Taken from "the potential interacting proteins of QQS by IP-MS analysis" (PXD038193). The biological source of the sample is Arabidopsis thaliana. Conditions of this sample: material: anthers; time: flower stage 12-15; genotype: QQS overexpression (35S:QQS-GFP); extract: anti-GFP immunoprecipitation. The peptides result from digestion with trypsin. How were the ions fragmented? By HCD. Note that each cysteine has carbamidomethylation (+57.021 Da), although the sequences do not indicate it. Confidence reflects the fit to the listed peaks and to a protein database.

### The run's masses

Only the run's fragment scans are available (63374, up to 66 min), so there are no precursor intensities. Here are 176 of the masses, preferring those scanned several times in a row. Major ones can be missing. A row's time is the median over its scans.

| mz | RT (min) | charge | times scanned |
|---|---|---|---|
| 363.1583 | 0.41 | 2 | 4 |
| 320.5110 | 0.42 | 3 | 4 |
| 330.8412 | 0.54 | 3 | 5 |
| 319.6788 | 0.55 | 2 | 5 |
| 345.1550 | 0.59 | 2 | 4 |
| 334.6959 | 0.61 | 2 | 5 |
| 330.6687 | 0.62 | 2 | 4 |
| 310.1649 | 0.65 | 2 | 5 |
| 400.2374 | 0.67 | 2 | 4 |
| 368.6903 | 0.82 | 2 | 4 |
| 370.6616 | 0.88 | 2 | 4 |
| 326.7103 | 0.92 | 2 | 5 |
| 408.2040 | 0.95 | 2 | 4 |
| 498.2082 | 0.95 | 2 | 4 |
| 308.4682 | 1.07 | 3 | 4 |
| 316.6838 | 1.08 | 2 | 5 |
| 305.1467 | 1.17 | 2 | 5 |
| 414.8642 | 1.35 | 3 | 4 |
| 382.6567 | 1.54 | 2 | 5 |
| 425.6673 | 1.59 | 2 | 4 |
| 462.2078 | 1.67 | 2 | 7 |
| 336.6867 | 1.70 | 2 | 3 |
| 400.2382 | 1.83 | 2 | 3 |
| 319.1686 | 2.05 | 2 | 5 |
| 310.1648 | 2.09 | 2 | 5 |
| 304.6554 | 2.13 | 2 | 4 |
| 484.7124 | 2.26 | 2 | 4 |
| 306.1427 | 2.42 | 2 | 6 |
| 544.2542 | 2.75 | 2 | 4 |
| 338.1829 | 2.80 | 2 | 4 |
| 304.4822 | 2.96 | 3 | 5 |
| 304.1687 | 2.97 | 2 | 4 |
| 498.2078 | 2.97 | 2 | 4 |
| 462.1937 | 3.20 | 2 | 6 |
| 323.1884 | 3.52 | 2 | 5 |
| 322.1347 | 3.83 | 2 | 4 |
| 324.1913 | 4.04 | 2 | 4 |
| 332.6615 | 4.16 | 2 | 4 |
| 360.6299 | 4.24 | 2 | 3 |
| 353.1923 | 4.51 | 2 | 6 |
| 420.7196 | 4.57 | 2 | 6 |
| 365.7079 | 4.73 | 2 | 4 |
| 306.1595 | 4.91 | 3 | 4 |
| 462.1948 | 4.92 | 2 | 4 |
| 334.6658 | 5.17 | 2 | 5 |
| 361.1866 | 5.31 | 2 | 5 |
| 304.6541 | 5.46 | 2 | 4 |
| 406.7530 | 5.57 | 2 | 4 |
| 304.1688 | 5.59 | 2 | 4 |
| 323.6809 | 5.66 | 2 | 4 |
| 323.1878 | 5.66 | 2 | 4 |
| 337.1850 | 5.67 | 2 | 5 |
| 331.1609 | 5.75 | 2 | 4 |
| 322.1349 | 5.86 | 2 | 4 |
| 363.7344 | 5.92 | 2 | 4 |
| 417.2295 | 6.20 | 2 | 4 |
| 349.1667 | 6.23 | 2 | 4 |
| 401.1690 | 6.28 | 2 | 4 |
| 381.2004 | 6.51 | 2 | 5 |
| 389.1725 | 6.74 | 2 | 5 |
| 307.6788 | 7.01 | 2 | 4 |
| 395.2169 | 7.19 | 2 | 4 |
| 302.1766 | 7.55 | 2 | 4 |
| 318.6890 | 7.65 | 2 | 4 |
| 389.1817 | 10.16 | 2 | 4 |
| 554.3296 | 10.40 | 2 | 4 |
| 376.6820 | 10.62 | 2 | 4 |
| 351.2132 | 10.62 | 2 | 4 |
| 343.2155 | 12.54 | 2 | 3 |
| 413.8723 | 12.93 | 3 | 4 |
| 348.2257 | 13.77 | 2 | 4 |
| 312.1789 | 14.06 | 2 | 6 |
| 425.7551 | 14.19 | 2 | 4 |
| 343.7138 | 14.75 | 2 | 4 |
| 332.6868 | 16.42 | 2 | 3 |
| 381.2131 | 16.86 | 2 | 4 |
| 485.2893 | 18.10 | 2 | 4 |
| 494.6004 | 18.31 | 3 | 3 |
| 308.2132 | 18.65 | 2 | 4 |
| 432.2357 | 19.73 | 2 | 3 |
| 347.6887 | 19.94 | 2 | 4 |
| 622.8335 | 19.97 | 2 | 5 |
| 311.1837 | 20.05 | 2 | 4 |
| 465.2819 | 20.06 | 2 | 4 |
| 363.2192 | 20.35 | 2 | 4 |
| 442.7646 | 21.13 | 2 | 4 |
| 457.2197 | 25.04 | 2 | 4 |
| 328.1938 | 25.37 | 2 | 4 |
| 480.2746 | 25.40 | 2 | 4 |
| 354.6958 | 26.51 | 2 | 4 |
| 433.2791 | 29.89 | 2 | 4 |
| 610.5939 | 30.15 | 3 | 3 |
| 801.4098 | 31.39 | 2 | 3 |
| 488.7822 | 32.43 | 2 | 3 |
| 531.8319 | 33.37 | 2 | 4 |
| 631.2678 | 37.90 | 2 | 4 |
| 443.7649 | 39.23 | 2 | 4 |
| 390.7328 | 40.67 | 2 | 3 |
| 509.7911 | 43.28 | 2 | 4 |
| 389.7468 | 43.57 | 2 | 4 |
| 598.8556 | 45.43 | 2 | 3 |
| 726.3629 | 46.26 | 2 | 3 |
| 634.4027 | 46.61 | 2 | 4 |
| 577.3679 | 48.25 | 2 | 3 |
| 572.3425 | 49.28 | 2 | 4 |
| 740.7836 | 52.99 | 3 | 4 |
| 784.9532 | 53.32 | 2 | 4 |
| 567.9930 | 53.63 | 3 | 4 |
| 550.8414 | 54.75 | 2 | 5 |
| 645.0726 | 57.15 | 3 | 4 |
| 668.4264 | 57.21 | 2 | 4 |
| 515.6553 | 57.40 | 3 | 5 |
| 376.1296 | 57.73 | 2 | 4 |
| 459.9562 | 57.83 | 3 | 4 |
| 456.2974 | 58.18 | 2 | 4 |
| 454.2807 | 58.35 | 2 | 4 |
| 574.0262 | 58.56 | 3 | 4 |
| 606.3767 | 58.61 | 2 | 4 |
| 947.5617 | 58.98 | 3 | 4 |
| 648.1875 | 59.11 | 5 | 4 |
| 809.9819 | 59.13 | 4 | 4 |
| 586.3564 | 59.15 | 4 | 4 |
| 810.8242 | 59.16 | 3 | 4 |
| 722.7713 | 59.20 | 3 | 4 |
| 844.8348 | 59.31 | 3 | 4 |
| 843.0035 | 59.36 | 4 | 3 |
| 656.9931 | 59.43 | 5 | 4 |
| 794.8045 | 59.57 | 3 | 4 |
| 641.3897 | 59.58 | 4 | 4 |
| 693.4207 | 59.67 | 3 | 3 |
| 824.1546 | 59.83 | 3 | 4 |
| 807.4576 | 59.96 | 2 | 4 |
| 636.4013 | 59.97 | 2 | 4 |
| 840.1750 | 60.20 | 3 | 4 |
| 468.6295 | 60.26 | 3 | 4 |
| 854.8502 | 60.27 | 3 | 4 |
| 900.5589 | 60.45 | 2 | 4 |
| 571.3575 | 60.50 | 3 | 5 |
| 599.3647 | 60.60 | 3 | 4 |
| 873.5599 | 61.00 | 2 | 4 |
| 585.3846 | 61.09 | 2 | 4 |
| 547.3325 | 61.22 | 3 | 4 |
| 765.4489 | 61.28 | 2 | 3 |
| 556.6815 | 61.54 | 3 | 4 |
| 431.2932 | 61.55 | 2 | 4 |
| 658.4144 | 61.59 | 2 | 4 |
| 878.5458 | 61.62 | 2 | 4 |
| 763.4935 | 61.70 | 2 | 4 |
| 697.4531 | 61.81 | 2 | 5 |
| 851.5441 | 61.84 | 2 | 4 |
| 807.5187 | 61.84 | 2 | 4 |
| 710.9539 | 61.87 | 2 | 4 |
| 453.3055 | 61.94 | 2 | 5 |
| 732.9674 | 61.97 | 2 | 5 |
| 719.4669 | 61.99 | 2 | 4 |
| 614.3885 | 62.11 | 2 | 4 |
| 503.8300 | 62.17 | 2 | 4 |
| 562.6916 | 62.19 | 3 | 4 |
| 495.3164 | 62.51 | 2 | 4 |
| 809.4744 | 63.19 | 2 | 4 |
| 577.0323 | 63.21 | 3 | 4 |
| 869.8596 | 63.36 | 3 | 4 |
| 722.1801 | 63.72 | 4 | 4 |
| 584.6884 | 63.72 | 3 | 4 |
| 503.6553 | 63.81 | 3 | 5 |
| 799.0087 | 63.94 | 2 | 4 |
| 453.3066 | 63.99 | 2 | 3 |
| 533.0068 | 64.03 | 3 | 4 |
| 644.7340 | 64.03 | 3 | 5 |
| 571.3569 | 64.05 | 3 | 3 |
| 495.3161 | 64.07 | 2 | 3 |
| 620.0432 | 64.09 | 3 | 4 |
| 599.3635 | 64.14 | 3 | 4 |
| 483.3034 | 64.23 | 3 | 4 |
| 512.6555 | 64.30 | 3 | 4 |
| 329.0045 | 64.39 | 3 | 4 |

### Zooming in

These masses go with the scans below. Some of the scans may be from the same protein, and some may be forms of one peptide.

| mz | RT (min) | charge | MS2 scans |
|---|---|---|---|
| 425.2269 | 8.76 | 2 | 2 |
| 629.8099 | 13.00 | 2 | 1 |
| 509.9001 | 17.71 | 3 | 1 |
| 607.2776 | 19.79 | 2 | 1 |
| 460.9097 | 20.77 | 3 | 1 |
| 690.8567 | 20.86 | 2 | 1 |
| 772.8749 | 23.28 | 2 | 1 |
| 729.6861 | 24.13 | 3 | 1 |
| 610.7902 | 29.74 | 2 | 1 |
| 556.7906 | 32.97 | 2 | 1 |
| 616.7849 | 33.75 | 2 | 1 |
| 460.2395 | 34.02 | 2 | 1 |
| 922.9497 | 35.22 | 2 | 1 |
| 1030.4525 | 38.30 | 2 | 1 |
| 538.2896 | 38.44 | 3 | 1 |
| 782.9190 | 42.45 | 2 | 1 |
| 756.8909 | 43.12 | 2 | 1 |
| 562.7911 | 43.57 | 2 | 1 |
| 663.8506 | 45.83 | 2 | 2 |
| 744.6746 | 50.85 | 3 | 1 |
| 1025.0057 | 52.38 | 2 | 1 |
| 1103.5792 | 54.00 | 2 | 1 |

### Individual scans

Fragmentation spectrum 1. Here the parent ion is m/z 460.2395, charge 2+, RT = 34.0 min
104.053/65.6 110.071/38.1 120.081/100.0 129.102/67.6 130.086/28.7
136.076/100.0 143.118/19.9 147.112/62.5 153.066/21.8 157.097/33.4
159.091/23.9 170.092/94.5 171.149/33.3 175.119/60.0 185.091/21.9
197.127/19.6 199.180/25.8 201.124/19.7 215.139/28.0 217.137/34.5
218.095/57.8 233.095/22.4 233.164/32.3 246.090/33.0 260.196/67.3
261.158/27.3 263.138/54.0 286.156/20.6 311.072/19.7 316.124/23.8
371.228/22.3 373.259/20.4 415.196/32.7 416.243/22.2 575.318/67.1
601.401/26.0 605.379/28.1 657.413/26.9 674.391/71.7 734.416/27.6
Best hit: NMVWEIK
Confidence: fairly high
Protein: BTB/POZ domain-containing protein At5g41330 (At5g41330, Q9FN67)
Annotation:
674.391 → y5+
129.102 → y1-H2O+
260.196 → y2+
575.318 → y4+
104.053 → imm M
147.112 → y1+
218.095 → a2+
246.090 → b2+
415.196 → internal-VWE
130.086 → y1-NH3+
159.091 → imm W
371.228 → y3-H2O+

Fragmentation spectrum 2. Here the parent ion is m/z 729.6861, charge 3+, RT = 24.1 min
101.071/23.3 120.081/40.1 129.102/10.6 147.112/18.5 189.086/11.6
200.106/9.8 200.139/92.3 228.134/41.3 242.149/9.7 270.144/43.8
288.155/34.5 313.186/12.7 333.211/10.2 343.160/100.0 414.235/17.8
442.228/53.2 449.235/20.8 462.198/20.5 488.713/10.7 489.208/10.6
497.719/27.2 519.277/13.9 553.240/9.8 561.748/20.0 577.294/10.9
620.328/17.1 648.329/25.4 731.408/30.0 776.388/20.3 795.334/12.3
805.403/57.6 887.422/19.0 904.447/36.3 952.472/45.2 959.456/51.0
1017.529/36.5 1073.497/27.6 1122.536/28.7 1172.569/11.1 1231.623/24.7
Best hit: SAQHNQEQAAGLFGQTGESVK
Confidence: high
Protein: UNE15 (AXX17_At4g15410, A0A384KL48)
Annotation:
805.403 → y8+
952.472 → y9+
120.081 → imm F
497.719 → b9++
101.071 → imm Q
462.198 → b8++
561.748 → b11++
147.112 → y1+
620.328 → y6+
519.277 → y5+
313.186 → internal-AAGL
795.334 → b7+
488.713 → b9-H2O++
489.208 → b9-NH3++
129.102 → y1-H2O+
333.211 → y3+
553.240 → b11-NH3++
242.149 → internal-AGL

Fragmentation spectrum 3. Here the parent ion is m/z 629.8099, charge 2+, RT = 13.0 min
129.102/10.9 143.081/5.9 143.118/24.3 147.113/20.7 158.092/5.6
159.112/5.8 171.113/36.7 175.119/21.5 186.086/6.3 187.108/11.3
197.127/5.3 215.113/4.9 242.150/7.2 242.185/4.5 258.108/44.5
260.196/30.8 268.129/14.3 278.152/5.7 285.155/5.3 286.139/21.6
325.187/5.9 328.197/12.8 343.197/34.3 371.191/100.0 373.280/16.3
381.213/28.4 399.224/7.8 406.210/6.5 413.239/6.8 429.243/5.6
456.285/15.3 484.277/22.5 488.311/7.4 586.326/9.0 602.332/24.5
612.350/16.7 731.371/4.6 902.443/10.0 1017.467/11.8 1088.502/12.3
Best hit: VAADGNEPVQMK
Confidence: high
Protein: Uncharacterized protein (At5g28740, A0A178ULT4)
Annotation:
258.108 → internal-AAD
171.113 → b2+
602.332 → y5+
143.118 → a2+
147.113 → y1+
1088.502 → y10+
1017.467 → y9+
129.102 → y1-H2O+
902.443 → y8+
242.150 → b3+
406.210 → y3+
325.187 → internal-PVQ
278.152 → y2+
731.371 → y6+

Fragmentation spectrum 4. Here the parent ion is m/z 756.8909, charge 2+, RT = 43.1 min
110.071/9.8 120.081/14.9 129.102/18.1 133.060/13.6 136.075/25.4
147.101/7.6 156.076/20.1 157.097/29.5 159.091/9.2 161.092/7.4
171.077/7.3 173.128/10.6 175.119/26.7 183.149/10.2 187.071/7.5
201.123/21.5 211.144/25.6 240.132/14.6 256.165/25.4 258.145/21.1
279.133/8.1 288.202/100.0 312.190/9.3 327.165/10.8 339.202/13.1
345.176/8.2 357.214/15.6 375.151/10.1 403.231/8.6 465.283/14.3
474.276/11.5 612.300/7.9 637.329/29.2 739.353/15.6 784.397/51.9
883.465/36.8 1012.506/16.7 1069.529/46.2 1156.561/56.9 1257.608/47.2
Best hit: VGVTSGEVFYADLR
Confidence: high
Protein: BTB/POZ domain-containing protein At5g41330 (At5g41330, Q9FN67)
Annotation:
288.202 → y2+
1156.561 → y10+
784.397 → y6+
1257.608 → y11+
1069.529 → y9+
883.465 → y7+
157.097 → b2+
637.329 → y5+
175.119 → y1+
256.165 → b3+
136.075 → imm Y
201.123 → internal-VT
258.145 → internal-GVT
129.102 → a2+
1012.506 → y8+
357.214 → b4+
120.081 → imm F
240.132 → internal-GVT-H2O
339.202 → b4-H2O+
173.128 → internal-VT-CO
375.151 → internal-TSGE
403.231 → y3+
345.176 → internal-GVTS
612.300 → b7-H2O+
187.071 → internal-GE

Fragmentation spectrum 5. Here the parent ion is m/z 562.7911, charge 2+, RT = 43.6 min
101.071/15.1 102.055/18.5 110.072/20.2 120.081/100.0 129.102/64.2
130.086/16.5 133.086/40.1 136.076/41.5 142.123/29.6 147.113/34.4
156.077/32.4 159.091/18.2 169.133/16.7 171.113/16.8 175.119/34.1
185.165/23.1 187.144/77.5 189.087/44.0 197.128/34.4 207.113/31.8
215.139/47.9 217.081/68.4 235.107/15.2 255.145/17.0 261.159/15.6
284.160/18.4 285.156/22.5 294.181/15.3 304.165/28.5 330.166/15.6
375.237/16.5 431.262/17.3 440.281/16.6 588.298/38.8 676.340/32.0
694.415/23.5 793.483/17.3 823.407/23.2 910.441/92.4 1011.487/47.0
Best hit: ITSFDWSLR
Confidence: high
Protein: BTB/POZ domain-containing protein At5g41330 (At5g41330, Q9FN67)
Annotation:
120.081 → imm F
910.441 → y7+
187.144 → a2+
215.139 → b2+
1011.487 → y8+
189.087 → internal-TS
197.128 → b2-H2O+
175.119 → y1+
676.340 → y5+
207.113 → internal-SF-CO
823.407 → y6+
284.160 → b3-H2O+
159.091 → imm W
375.237 → y3+
235.107 → internal-SF

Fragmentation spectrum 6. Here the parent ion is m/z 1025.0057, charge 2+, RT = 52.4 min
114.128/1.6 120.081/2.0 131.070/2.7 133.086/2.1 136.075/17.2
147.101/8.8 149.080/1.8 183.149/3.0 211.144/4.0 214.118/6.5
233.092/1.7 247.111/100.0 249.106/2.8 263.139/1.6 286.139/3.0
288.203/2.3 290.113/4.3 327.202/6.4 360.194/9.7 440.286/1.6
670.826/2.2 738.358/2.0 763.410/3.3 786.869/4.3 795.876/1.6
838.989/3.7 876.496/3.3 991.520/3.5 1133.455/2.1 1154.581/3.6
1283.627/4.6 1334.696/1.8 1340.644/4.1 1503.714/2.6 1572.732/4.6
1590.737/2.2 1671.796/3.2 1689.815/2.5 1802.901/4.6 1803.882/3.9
Best hit: VNLIGEHIDYEGYSVLPM
Confidence: high
Protein: Galactokinase (GAL1, Q9SEE5)
Annotation:
247.111 → y2+
136.075 → imm Y
360.194 → y3+
214.118 → b2+
327.202 → b3+
1283.627 → b11+
1802.901 → b16+
1572.732 → b14-H2O+
786.869 → b14-H2O++
1340.644 → b12+
211.144 → internal-LP
1154.581 → b10+
991.520 → b9+
763.410 → b7+
876.496 → b8+
1671.796 → b15-H2O+
183.149 → internal-LP-CO
1503.714 → b13+
1689.815 → b15+
1590.737 → b14+
670.826 → b12++
795.876 → b14++
440.286 → b4+

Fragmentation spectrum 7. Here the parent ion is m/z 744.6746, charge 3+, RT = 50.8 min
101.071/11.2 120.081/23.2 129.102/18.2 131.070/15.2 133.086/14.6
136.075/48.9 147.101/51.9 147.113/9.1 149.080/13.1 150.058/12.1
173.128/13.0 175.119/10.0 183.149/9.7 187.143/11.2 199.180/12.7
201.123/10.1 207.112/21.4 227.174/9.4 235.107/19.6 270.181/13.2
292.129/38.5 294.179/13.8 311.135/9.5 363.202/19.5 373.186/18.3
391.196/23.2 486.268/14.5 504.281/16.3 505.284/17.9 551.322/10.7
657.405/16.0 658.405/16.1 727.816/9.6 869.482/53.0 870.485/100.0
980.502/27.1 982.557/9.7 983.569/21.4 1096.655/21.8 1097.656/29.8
Best hit: EAQDCFSDVTVSDNLSAVFK
Confidence: low
Protein: BTB/POZ domain-containing protein At5g41330 (At5g41330, Q9FN67), if the peptide is right
Annotation:
980.502 → y9+
120.081 → imm F
129.102 → y1-H2O+
294.179 → y2+
101.071 → imm Q
551.322 → y5+
311.135 → b3-H2O+
147.113 → y1+

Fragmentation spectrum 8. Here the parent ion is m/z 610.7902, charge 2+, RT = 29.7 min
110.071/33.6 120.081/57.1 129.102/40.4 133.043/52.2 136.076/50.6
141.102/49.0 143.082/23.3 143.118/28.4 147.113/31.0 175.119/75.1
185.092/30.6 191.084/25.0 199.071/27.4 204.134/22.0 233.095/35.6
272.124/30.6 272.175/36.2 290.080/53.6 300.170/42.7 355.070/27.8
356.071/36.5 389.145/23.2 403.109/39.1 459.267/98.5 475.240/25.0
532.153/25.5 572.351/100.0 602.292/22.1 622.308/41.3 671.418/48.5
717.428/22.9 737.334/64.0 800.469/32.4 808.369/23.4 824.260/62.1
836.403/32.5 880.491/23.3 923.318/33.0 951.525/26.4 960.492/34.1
Best hit: EMCEVLGGGLR
Confidence: high
Protein: 5'-deoxynucleotidase (C24_LOCUS2574, A0A5S9VYD3)
Annotation:
572.351 → y6+
459.267 → y5+
175.119 → y1+
133.043 → imm C(cam)
671.418 → y7+
403.109 → b3-H2O+
233.095 → a2+
960.492 → y9+
800.469 → y8+
532.153 → b4-H2O+
389.145 → internal-CEV

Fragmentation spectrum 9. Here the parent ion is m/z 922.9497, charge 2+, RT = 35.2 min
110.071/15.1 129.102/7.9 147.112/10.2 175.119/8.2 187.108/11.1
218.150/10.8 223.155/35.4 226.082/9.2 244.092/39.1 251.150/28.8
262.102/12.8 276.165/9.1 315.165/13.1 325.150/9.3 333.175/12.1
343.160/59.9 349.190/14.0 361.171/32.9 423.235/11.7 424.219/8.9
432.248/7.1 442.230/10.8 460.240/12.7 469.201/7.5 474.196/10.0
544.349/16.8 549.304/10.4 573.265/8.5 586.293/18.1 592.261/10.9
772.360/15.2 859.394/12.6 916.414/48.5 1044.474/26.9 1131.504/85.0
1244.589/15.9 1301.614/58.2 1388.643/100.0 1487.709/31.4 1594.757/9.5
Best hit: HIGTQSGGMDQAISIMAK
Confidence: fairly high
Protein: Galactokinase (GAL1, Q9SEE5)
Annotation:
223.155 → a2+
251.150 → b2+
110.071 → imm H
349.190 → y3+
592.261 → b12++
218.150 → y2+
549.304 → y5+
147.112 → y1+
1594.757 → y16+
129.102 → y1-H2O+

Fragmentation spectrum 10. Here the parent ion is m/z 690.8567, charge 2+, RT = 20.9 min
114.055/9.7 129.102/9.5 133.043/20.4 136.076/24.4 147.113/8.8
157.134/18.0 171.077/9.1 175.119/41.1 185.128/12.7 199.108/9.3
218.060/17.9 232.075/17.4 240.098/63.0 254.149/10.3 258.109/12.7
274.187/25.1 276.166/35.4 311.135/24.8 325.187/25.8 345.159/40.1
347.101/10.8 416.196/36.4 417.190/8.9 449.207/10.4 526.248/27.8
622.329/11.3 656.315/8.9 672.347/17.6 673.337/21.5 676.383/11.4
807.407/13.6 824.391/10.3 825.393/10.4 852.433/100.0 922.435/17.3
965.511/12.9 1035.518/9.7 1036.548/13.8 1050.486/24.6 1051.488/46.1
Best hit: ALCALPVTQHDR
Confidence: high
Protein: Uncharacterized protein (At5g28740, A0A178ULT4)
Annotation:
852.433 → y7+
175.119 → y1+
345.159 → b3+
416.196 → b4+
133.043 → imm C(cam)
157.134 → a2+
1036.548 → y9+
965.511 → y8+
185.128 → b2+
656.315 → y5+

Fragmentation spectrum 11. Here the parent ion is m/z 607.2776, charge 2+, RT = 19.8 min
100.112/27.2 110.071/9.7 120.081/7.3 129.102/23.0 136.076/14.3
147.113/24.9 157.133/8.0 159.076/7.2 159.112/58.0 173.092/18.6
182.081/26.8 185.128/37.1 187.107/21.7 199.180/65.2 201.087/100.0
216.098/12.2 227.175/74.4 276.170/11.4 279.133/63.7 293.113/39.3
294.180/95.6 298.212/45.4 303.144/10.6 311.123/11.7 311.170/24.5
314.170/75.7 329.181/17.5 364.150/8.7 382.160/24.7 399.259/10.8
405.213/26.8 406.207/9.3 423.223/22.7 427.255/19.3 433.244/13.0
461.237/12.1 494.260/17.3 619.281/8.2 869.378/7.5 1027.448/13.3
Best hit: SVSASYSQTHF
Confidence: medium
Protein: Uncharacterized protein (At5g28740, A0A178ULT4), if the peptide is right
Annotation:
159.112 → a2+
187.107 → b2+
136.076 → imm Y
1027.448 → y9+
303.144 → y2+
110.071 → imm H
619.281 → y5+
869.378 → y7+
120.081 → imm F

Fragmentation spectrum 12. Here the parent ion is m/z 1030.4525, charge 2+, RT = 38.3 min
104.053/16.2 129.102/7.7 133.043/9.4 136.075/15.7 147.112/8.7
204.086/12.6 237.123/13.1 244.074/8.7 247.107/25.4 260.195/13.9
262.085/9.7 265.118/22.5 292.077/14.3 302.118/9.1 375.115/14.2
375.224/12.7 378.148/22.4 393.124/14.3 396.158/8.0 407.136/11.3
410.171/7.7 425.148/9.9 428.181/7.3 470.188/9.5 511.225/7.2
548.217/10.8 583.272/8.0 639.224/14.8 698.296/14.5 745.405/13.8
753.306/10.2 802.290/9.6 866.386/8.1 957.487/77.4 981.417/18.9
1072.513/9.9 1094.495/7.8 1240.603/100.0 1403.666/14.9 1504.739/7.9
Best hit: YTMCTYPADPDQEIDLK
Confidence: high
Protein: Galactokinase (GAL1, Q9SEE5)
Annotation:
1240.603 → y11+
957.487 → y8+
247.107 → b2-H2O+
265.118 → b2+
378.148 → b3-H2O+
104.053 → imm M
136.075 → imm Y
1403.666 → y12+
639.224 → b5-H2O+
698.296 → internal-PDQEID
292.077 → internal-MC
393.124 → internal-TMC
375.115 → internal-TMC-H2O
260.195 → y2+
745.405 → y6+
237.123 → a2+
375.224 → y3+
407.136 → internal-CTY-H2O
425.148 → internal-CTY
1072.513 → y9+
262.085 → internal-CT
802.290 → b6-H2O+
470.188 → internal-PDQE
133.043 → imm C(cam)
244.074 → internal-CT-H2O
147.112 → y1+
396.158 → b3+
583.272 → internal-PDQEI
129.102 → y1-H2O+

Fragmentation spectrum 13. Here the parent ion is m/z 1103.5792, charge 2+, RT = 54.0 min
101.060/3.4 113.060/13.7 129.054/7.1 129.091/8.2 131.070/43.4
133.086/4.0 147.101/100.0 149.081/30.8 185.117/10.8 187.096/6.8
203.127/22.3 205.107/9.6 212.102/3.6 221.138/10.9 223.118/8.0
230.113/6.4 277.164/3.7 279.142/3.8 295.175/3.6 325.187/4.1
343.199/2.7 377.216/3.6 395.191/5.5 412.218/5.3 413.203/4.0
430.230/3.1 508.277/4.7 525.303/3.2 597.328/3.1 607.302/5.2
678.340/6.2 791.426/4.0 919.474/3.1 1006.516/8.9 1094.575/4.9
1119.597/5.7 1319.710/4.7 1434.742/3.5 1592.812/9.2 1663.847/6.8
Best hit: QTLSLAGTDSLLSQLATETTR
Confidence: high
Protein: BTB/POZ domain-containing protein At5g41330 (At5g41330, Q9FN67)
Annotation:
1592.812 → y15+
1006.516 → y9+
1663.847 → y16+
230.113 → b2+
678.340 → y6+
1119.597 → y10+
412.218 → b4-H2O+
607.302 → y5+
1094.575 → parent-H2O++
1319.710 → y12+
325.187 → b3-H2O+
791.426 → y7+
413.203 → b4-NH3+
377.216 → y3+
212.102 → b2-H2O+
1434.742 → y13+
525.303 → b5-H2O+
597.328 → b6-NH3+
919.474 → y8+
430.230 → b4+
343.199 → b3+

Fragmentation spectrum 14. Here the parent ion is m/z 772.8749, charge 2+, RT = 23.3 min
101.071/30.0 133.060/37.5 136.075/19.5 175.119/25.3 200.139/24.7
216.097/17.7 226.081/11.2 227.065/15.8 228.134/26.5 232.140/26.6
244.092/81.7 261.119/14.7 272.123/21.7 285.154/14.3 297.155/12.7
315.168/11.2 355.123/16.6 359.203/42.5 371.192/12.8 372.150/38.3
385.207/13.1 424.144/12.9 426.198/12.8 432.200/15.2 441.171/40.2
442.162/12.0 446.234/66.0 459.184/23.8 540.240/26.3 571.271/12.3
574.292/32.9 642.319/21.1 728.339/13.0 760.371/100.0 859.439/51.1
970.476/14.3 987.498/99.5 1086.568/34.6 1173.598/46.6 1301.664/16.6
Best hit: DQQSVQVWQSPSR
Confidence: high
Protein: BTB/POZ domain-containing protein At5g41330 (At5g41330, Q9FN67)
Annotation:
760.371 → y6+
987.498 → y8+
244.092 → b2+
446.234 → y4+
859.439 → y7+
1173.598 → y10+
359.203 → y3+
441.171 → b4-H2O+
372.150 → b3+
1086.568 → y9+
574.292 → y5+
101.071 → imm Q
228.134 → internal-VQ
540.240 → b5-H2O+
175.119 → y1+
200.139 → internal-VQ-CO
459.184 → b4+
272.123 → internal-SPS
216.097 → a2+
1301.664 → y11+
355.123 → b3-NH3+
227.065 → b2-NH3+
970.476 → y8-NH3+
297.155 → internal-QSV-H2O
226.081 → b2-H2O+
315.168 → internal-QSV

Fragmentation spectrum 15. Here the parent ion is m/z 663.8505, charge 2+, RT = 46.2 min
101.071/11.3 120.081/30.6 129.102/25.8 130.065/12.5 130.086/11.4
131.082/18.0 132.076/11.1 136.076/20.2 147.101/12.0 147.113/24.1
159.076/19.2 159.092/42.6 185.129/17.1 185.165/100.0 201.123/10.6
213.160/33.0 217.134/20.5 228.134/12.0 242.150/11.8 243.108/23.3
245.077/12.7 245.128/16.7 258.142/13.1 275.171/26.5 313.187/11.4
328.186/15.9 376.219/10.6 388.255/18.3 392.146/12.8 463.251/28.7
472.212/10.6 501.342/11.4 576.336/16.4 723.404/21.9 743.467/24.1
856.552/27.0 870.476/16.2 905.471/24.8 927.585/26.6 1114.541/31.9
Best hit: VLDEFFISTAGK
Confidence: high
Protein: 5'-deoxynucleotidase (C24_LOCUS2574, A0A5S9VYD3)
Annotation:
185.165 → a2+
213.160 → b2+
1114.541 → y10+
120.081 → imm F
463.251 → y5+
275.171 → y3+
129.102 → y1-H2O+
147.113 → y1+
723.404 → y7+
576.336 → y6+
870.476 → y8+
328.186 → b3+
258.142 → y3-NH3+
392.146 → internal-DEF
245.077 → internal-DE
130.086 → y1-NH3+
376.219 → y4+
201.123 → internal-IS

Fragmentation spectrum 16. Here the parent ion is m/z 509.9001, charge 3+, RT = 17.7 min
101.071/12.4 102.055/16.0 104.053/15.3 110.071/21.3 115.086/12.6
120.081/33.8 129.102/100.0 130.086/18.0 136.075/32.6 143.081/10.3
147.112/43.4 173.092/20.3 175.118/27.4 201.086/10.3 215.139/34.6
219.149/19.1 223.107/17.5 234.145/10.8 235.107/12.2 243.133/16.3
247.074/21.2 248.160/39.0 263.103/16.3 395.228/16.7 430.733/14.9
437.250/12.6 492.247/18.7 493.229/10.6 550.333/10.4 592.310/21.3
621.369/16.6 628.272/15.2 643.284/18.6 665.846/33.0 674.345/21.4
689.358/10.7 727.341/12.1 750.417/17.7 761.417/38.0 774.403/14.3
Best hit: IESYGNHVFCSSK
Confidence: high
Protein: BTB/POZ domain-containing protein At5g41330 (At5g41330, Q9FN67)
Annotation:
129.102 → y1-H2O+
147.112 → y1+
215.139 → a2+
120.081 → imm F
136.075 → imm Y
110.071 → imm H
643.284 → y11++
130.086 → y1-NH3+
243.133 → b2+
102.055 → imm E
628.272 → y5+
727.341 → y6+
234.145 → y2+
493.229 → b4+
Probably co-isolated: AAQEALYVR (2+, m/z 510.78): b2+ 143.081, y1+ 175.118, y3+ 437.250, y4+ 550.333, y5+ 621.369, y6+ 750.417

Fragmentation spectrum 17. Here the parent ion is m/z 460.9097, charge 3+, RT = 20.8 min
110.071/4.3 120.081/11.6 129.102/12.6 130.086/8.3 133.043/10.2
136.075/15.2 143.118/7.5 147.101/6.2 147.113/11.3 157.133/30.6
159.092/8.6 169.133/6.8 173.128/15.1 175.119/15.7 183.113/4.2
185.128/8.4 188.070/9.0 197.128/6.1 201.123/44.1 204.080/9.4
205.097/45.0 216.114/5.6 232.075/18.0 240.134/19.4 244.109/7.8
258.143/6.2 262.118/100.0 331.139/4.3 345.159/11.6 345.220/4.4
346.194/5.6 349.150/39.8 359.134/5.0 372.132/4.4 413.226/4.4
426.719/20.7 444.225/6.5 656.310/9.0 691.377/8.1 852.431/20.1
Same neutral mass as scan 10, in a different charge state and at about the same time. Shared peaks include that scan's b2+, b3+, y1+, y5+ and y7+.
Best hit: ALCALPVTQHDR
Confidence: fairly high
Protein: Uncharacterized protein (At5g28740, A0A178ULT4)
Annotation:
157.133 → a2+
426.719 → y7++
852.431 → y7+
175.119 → y1+
345.159 → b3+
133.043 → imm C(cam)
656.310 → y5+
185.128 → b2+
110.071 → imm H

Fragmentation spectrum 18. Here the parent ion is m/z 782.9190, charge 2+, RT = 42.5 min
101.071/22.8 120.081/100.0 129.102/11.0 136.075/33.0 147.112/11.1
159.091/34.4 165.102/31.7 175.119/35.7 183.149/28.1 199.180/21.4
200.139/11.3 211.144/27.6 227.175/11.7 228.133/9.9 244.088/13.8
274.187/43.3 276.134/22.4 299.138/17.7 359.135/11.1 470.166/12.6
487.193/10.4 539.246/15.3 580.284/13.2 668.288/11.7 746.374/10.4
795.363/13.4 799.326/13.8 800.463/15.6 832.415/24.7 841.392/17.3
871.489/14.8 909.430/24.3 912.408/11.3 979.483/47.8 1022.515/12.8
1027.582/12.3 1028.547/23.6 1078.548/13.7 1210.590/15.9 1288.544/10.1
Best hit: LLQSTIYEVDLDR
Confidence: high
Protein: Protein MOR1 (MOR1, Q94FN2)
Annotation:
175.119 → y1+
136.075 → imm Y
909.430 → y7+
101.071 → imm Q
199.180 → a2+
1210.590 → y10+
1022.515 → y8+
227.175 → b2+
746.374 → y6+
Probably co-isolated: WGDQVFSENLDVR (2+, m/z 782.87): y2+ 274.187, b3+ 359.135, b4+ 487.193, y7+ 832.415, y8+ 979.483, y9+ 1078.548

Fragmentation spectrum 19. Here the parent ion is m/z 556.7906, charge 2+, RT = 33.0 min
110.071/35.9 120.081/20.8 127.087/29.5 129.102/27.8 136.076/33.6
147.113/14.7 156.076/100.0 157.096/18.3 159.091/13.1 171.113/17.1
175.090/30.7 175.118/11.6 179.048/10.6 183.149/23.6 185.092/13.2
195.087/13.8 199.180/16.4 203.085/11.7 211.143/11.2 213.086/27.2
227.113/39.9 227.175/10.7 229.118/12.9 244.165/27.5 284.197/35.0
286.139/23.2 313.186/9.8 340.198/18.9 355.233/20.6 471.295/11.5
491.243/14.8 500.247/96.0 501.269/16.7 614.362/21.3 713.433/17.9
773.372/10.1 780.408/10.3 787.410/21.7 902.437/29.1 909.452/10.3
Best hit: LPDGGSFVIAH
Confidence: high
Protein: Galactokinase (GAL1, Q9SEE5)
Annotation:
156.076 → y1+
500.247 → y10++
227.113 → y2+
110.071 → imm H
284.197 → internal-VIA
902.437 → y9+
213.086 → internal-PD
183.149 → a2+
787.410 → y8+
120.081 → imm F
340.198 → y3+
491.243 → y10-H2O++
185.092 → internal-PD-CO
211.143 → b2+
773.372 → b8+

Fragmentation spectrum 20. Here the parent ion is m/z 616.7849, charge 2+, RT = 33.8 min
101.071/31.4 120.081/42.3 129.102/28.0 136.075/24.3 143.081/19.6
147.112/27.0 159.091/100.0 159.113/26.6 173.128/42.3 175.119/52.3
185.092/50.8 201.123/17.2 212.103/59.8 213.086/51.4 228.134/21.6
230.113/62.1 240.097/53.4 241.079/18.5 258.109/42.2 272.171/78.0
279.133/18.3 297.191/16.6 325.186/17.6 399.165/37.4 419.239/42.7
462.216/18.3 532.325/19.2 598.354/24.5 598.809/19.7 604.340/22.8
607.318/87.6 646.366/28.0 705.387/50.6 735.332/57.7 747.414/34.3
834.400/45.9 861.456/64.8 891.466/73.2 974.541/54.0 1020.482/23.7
Best hit: DPWVCLGEEK
Confidence: high
Protein: BTB/POZ domain-containing protein At5g41330 (At5g41330, Q9FN67)
Annotation:
159.091 → imm W
735.332 → y6+
213.086 → b2+
185.092 → a2+
834.400 → y7+
399.165 → b3+
129.102 → y1-H2O+
147.112 → y1+
1020.482 → y8+
462.216 → y4+
Probably co-isolated: QEINTNLFPR (2+, m/z 616.33): y1+ 175.119, b2+ 258.109, y2+ 272.171, y3+ 419.239, y4+ 532.325, y5+ 646.366, y6+ 747.414, y7+ 861.456, y8+ 974.541

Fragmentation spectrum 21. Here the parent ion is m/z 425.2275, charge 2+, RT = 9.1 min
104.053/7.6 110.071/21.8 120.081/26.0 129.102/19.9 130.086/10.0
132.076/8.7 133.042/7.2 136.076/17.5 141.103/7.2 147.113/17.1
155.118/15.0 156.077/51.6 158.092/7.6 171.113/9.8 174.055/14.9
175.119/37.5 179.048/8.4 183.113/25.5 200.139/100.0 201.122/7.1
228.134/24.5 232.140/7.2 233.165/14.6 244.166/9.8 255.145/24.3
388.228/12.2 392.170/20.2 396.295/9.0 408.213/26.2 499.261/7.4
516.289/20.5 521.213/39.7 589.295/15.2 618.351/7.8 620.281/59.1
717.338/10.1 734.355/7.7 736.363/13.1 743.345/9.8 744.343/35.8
Best hit: IFEGNAAK
Confidence: fairly high
Protein: Uncharacterized protein (At5g28740, A0A178ULT4)
Annotation:
200.139 → y2-H2O+
120.081 → imm F
129.102 → y1-H2O+
147.113 → y1+
589.295 → y6+
233.165 → a2+
736.363 → y7+
130.086 → y1-NH3+
201.122 → y2-NH3+

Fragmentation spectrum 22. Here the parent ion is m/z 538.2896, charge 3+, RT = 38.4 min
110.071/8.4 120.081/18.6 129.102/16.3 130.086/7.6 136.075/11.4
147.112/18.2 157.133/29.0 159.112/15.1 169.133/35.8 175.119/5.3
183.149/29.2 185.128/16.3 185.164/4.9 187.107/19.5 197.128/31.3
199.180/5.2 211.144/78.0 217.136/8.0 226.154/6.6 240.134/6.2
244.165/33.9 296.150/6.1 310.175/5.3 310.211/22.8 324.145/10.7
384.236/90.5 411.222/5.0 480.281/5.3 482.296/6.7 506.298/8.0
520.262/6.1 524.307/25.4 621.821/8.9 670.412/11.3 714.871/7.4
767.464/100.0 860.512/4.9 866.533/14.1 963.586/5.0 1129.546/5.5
Best hit: LASVLNDDKFYSIK
Confidence: fairly high
Protein: Uncharacterized protein (At5g28740, A0A178ULT4)
Annotation:
244.165 → a3+
157.133 → a2+
120.081 → imm F
147.112 → y1+
129.102 → y1-H2O+
185.128 → b2+
136.075 → imm Y
621.821 → y10++
130.086 → y1-NH3+
714.871 → y12++
1129.546 → y9+

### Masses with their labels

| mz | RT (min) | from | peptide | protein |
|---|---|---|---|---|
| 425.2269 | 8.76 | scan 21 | IFEGNAAK | Uncharacterized protein (A0A178ULT4) |
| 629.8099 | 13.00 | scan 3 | VAADGNEPVQMK | Uncharacterized protein (A0A178ULT4) |
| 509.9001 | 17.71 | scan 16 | IESYGNHVFCSSK | At5g41330 |
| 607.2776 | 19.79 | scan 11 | SVSASYSQTHF (uncertain) | Uncharacterized protein (A0A178ULT4), if the peptide is right |
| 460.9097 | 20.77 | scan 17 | ALCALPVTQHDR | Uncharacterized protein (A0A178ULT4) |
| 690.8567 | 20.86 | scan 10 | ALCALPVTQHDR | Uncharacterized protein (A0A178ULT4) |
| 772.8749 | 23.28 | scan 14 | DQQSVQVWQSPSR | At5g41330 |
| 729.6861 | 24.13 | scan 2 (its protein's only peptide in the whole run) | SAQHNQEQAAGLFGQTGESVK | UNE15 (A0A384KL48) (rests on one peptide) |
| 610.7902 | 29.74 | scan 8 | EMCEVLGGGLR | 5'-deoxynucleotidase (A0A5S9VYD3) |
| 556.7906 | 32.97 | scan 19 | LPDGGSFVIAH | GAL1 |
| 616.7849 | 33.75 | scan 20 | DPWVCLGEEK | At5g41330 |
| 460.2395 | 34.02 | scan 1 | NMVWEIK | At5g41330 |
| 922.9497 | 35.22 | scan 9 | HIGTQSGGMDQAISIMAK | GAL1 |
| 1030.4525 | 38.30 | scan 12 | YTMCTYPADPDQEIDLK | GAL1 |
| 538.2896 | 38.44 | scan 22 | LASVLNDDKFYSIK | Uncharacterized protein (A0A178ULT4) |
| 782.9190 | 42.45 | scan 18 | LLQSTIYEVDLDR | MOR1 |
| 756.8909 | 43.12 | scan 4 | VGVTSGEVFYADLR | At5g41330 |
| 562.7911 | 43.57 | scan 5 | ITSFDWSLR | At5g41330 |
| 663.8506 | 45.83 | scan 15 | VLDEFFISTAGK | 5'-deoxynucleotidase (A0A5S9VYD3) |
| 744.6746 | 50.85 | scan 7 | EAQDCFSDVTVSDNLSAVFK (uncertain) | At5g41330, if the peptide is right |
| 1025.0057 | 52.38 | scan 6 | VNLIGEHIDYEGYSVLPM | GAL1 |
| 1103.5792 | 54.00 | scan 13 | QTLSLAGTDSLLSQLATETTR | At5g41330 |

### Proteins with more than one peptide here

- Scans 1, 4, 5, 13, 14, 16 and 20: 7 peptides of BTB/POZ domain-containing protein At5g41330 (At5g41330, Q9FN67). These scans cover residues 27-47, 142-150, 301-307, 328-341, 347-356, 370-382 and 442-454 of its 458 residues. Scan 7 may belong here too.
- Scans 3, 10, 17, 21 and 22: 4 peptides of Uncharacterized protein (At5g28740, A0A178ULT4). These scans cover residues 128-139, 193-206, 394-401 and 499-510 of its 917 residues. Scan 11 may belong here too.
- Scans 6, 9, 12 and 19: 4 peptides of Galactokinase (GAL1, Q9SEE5). These scans cover residues 57-74, 102-118, 201-218 and 237-247 of its 496 residues.
- Scans 8 and 15: 2 peptides of 5'-deoxynucleotidase (C24_LOCUS2574, A0A5S9VYD3). These scans cover residues 167-177 and 221-232 of its 258 residues.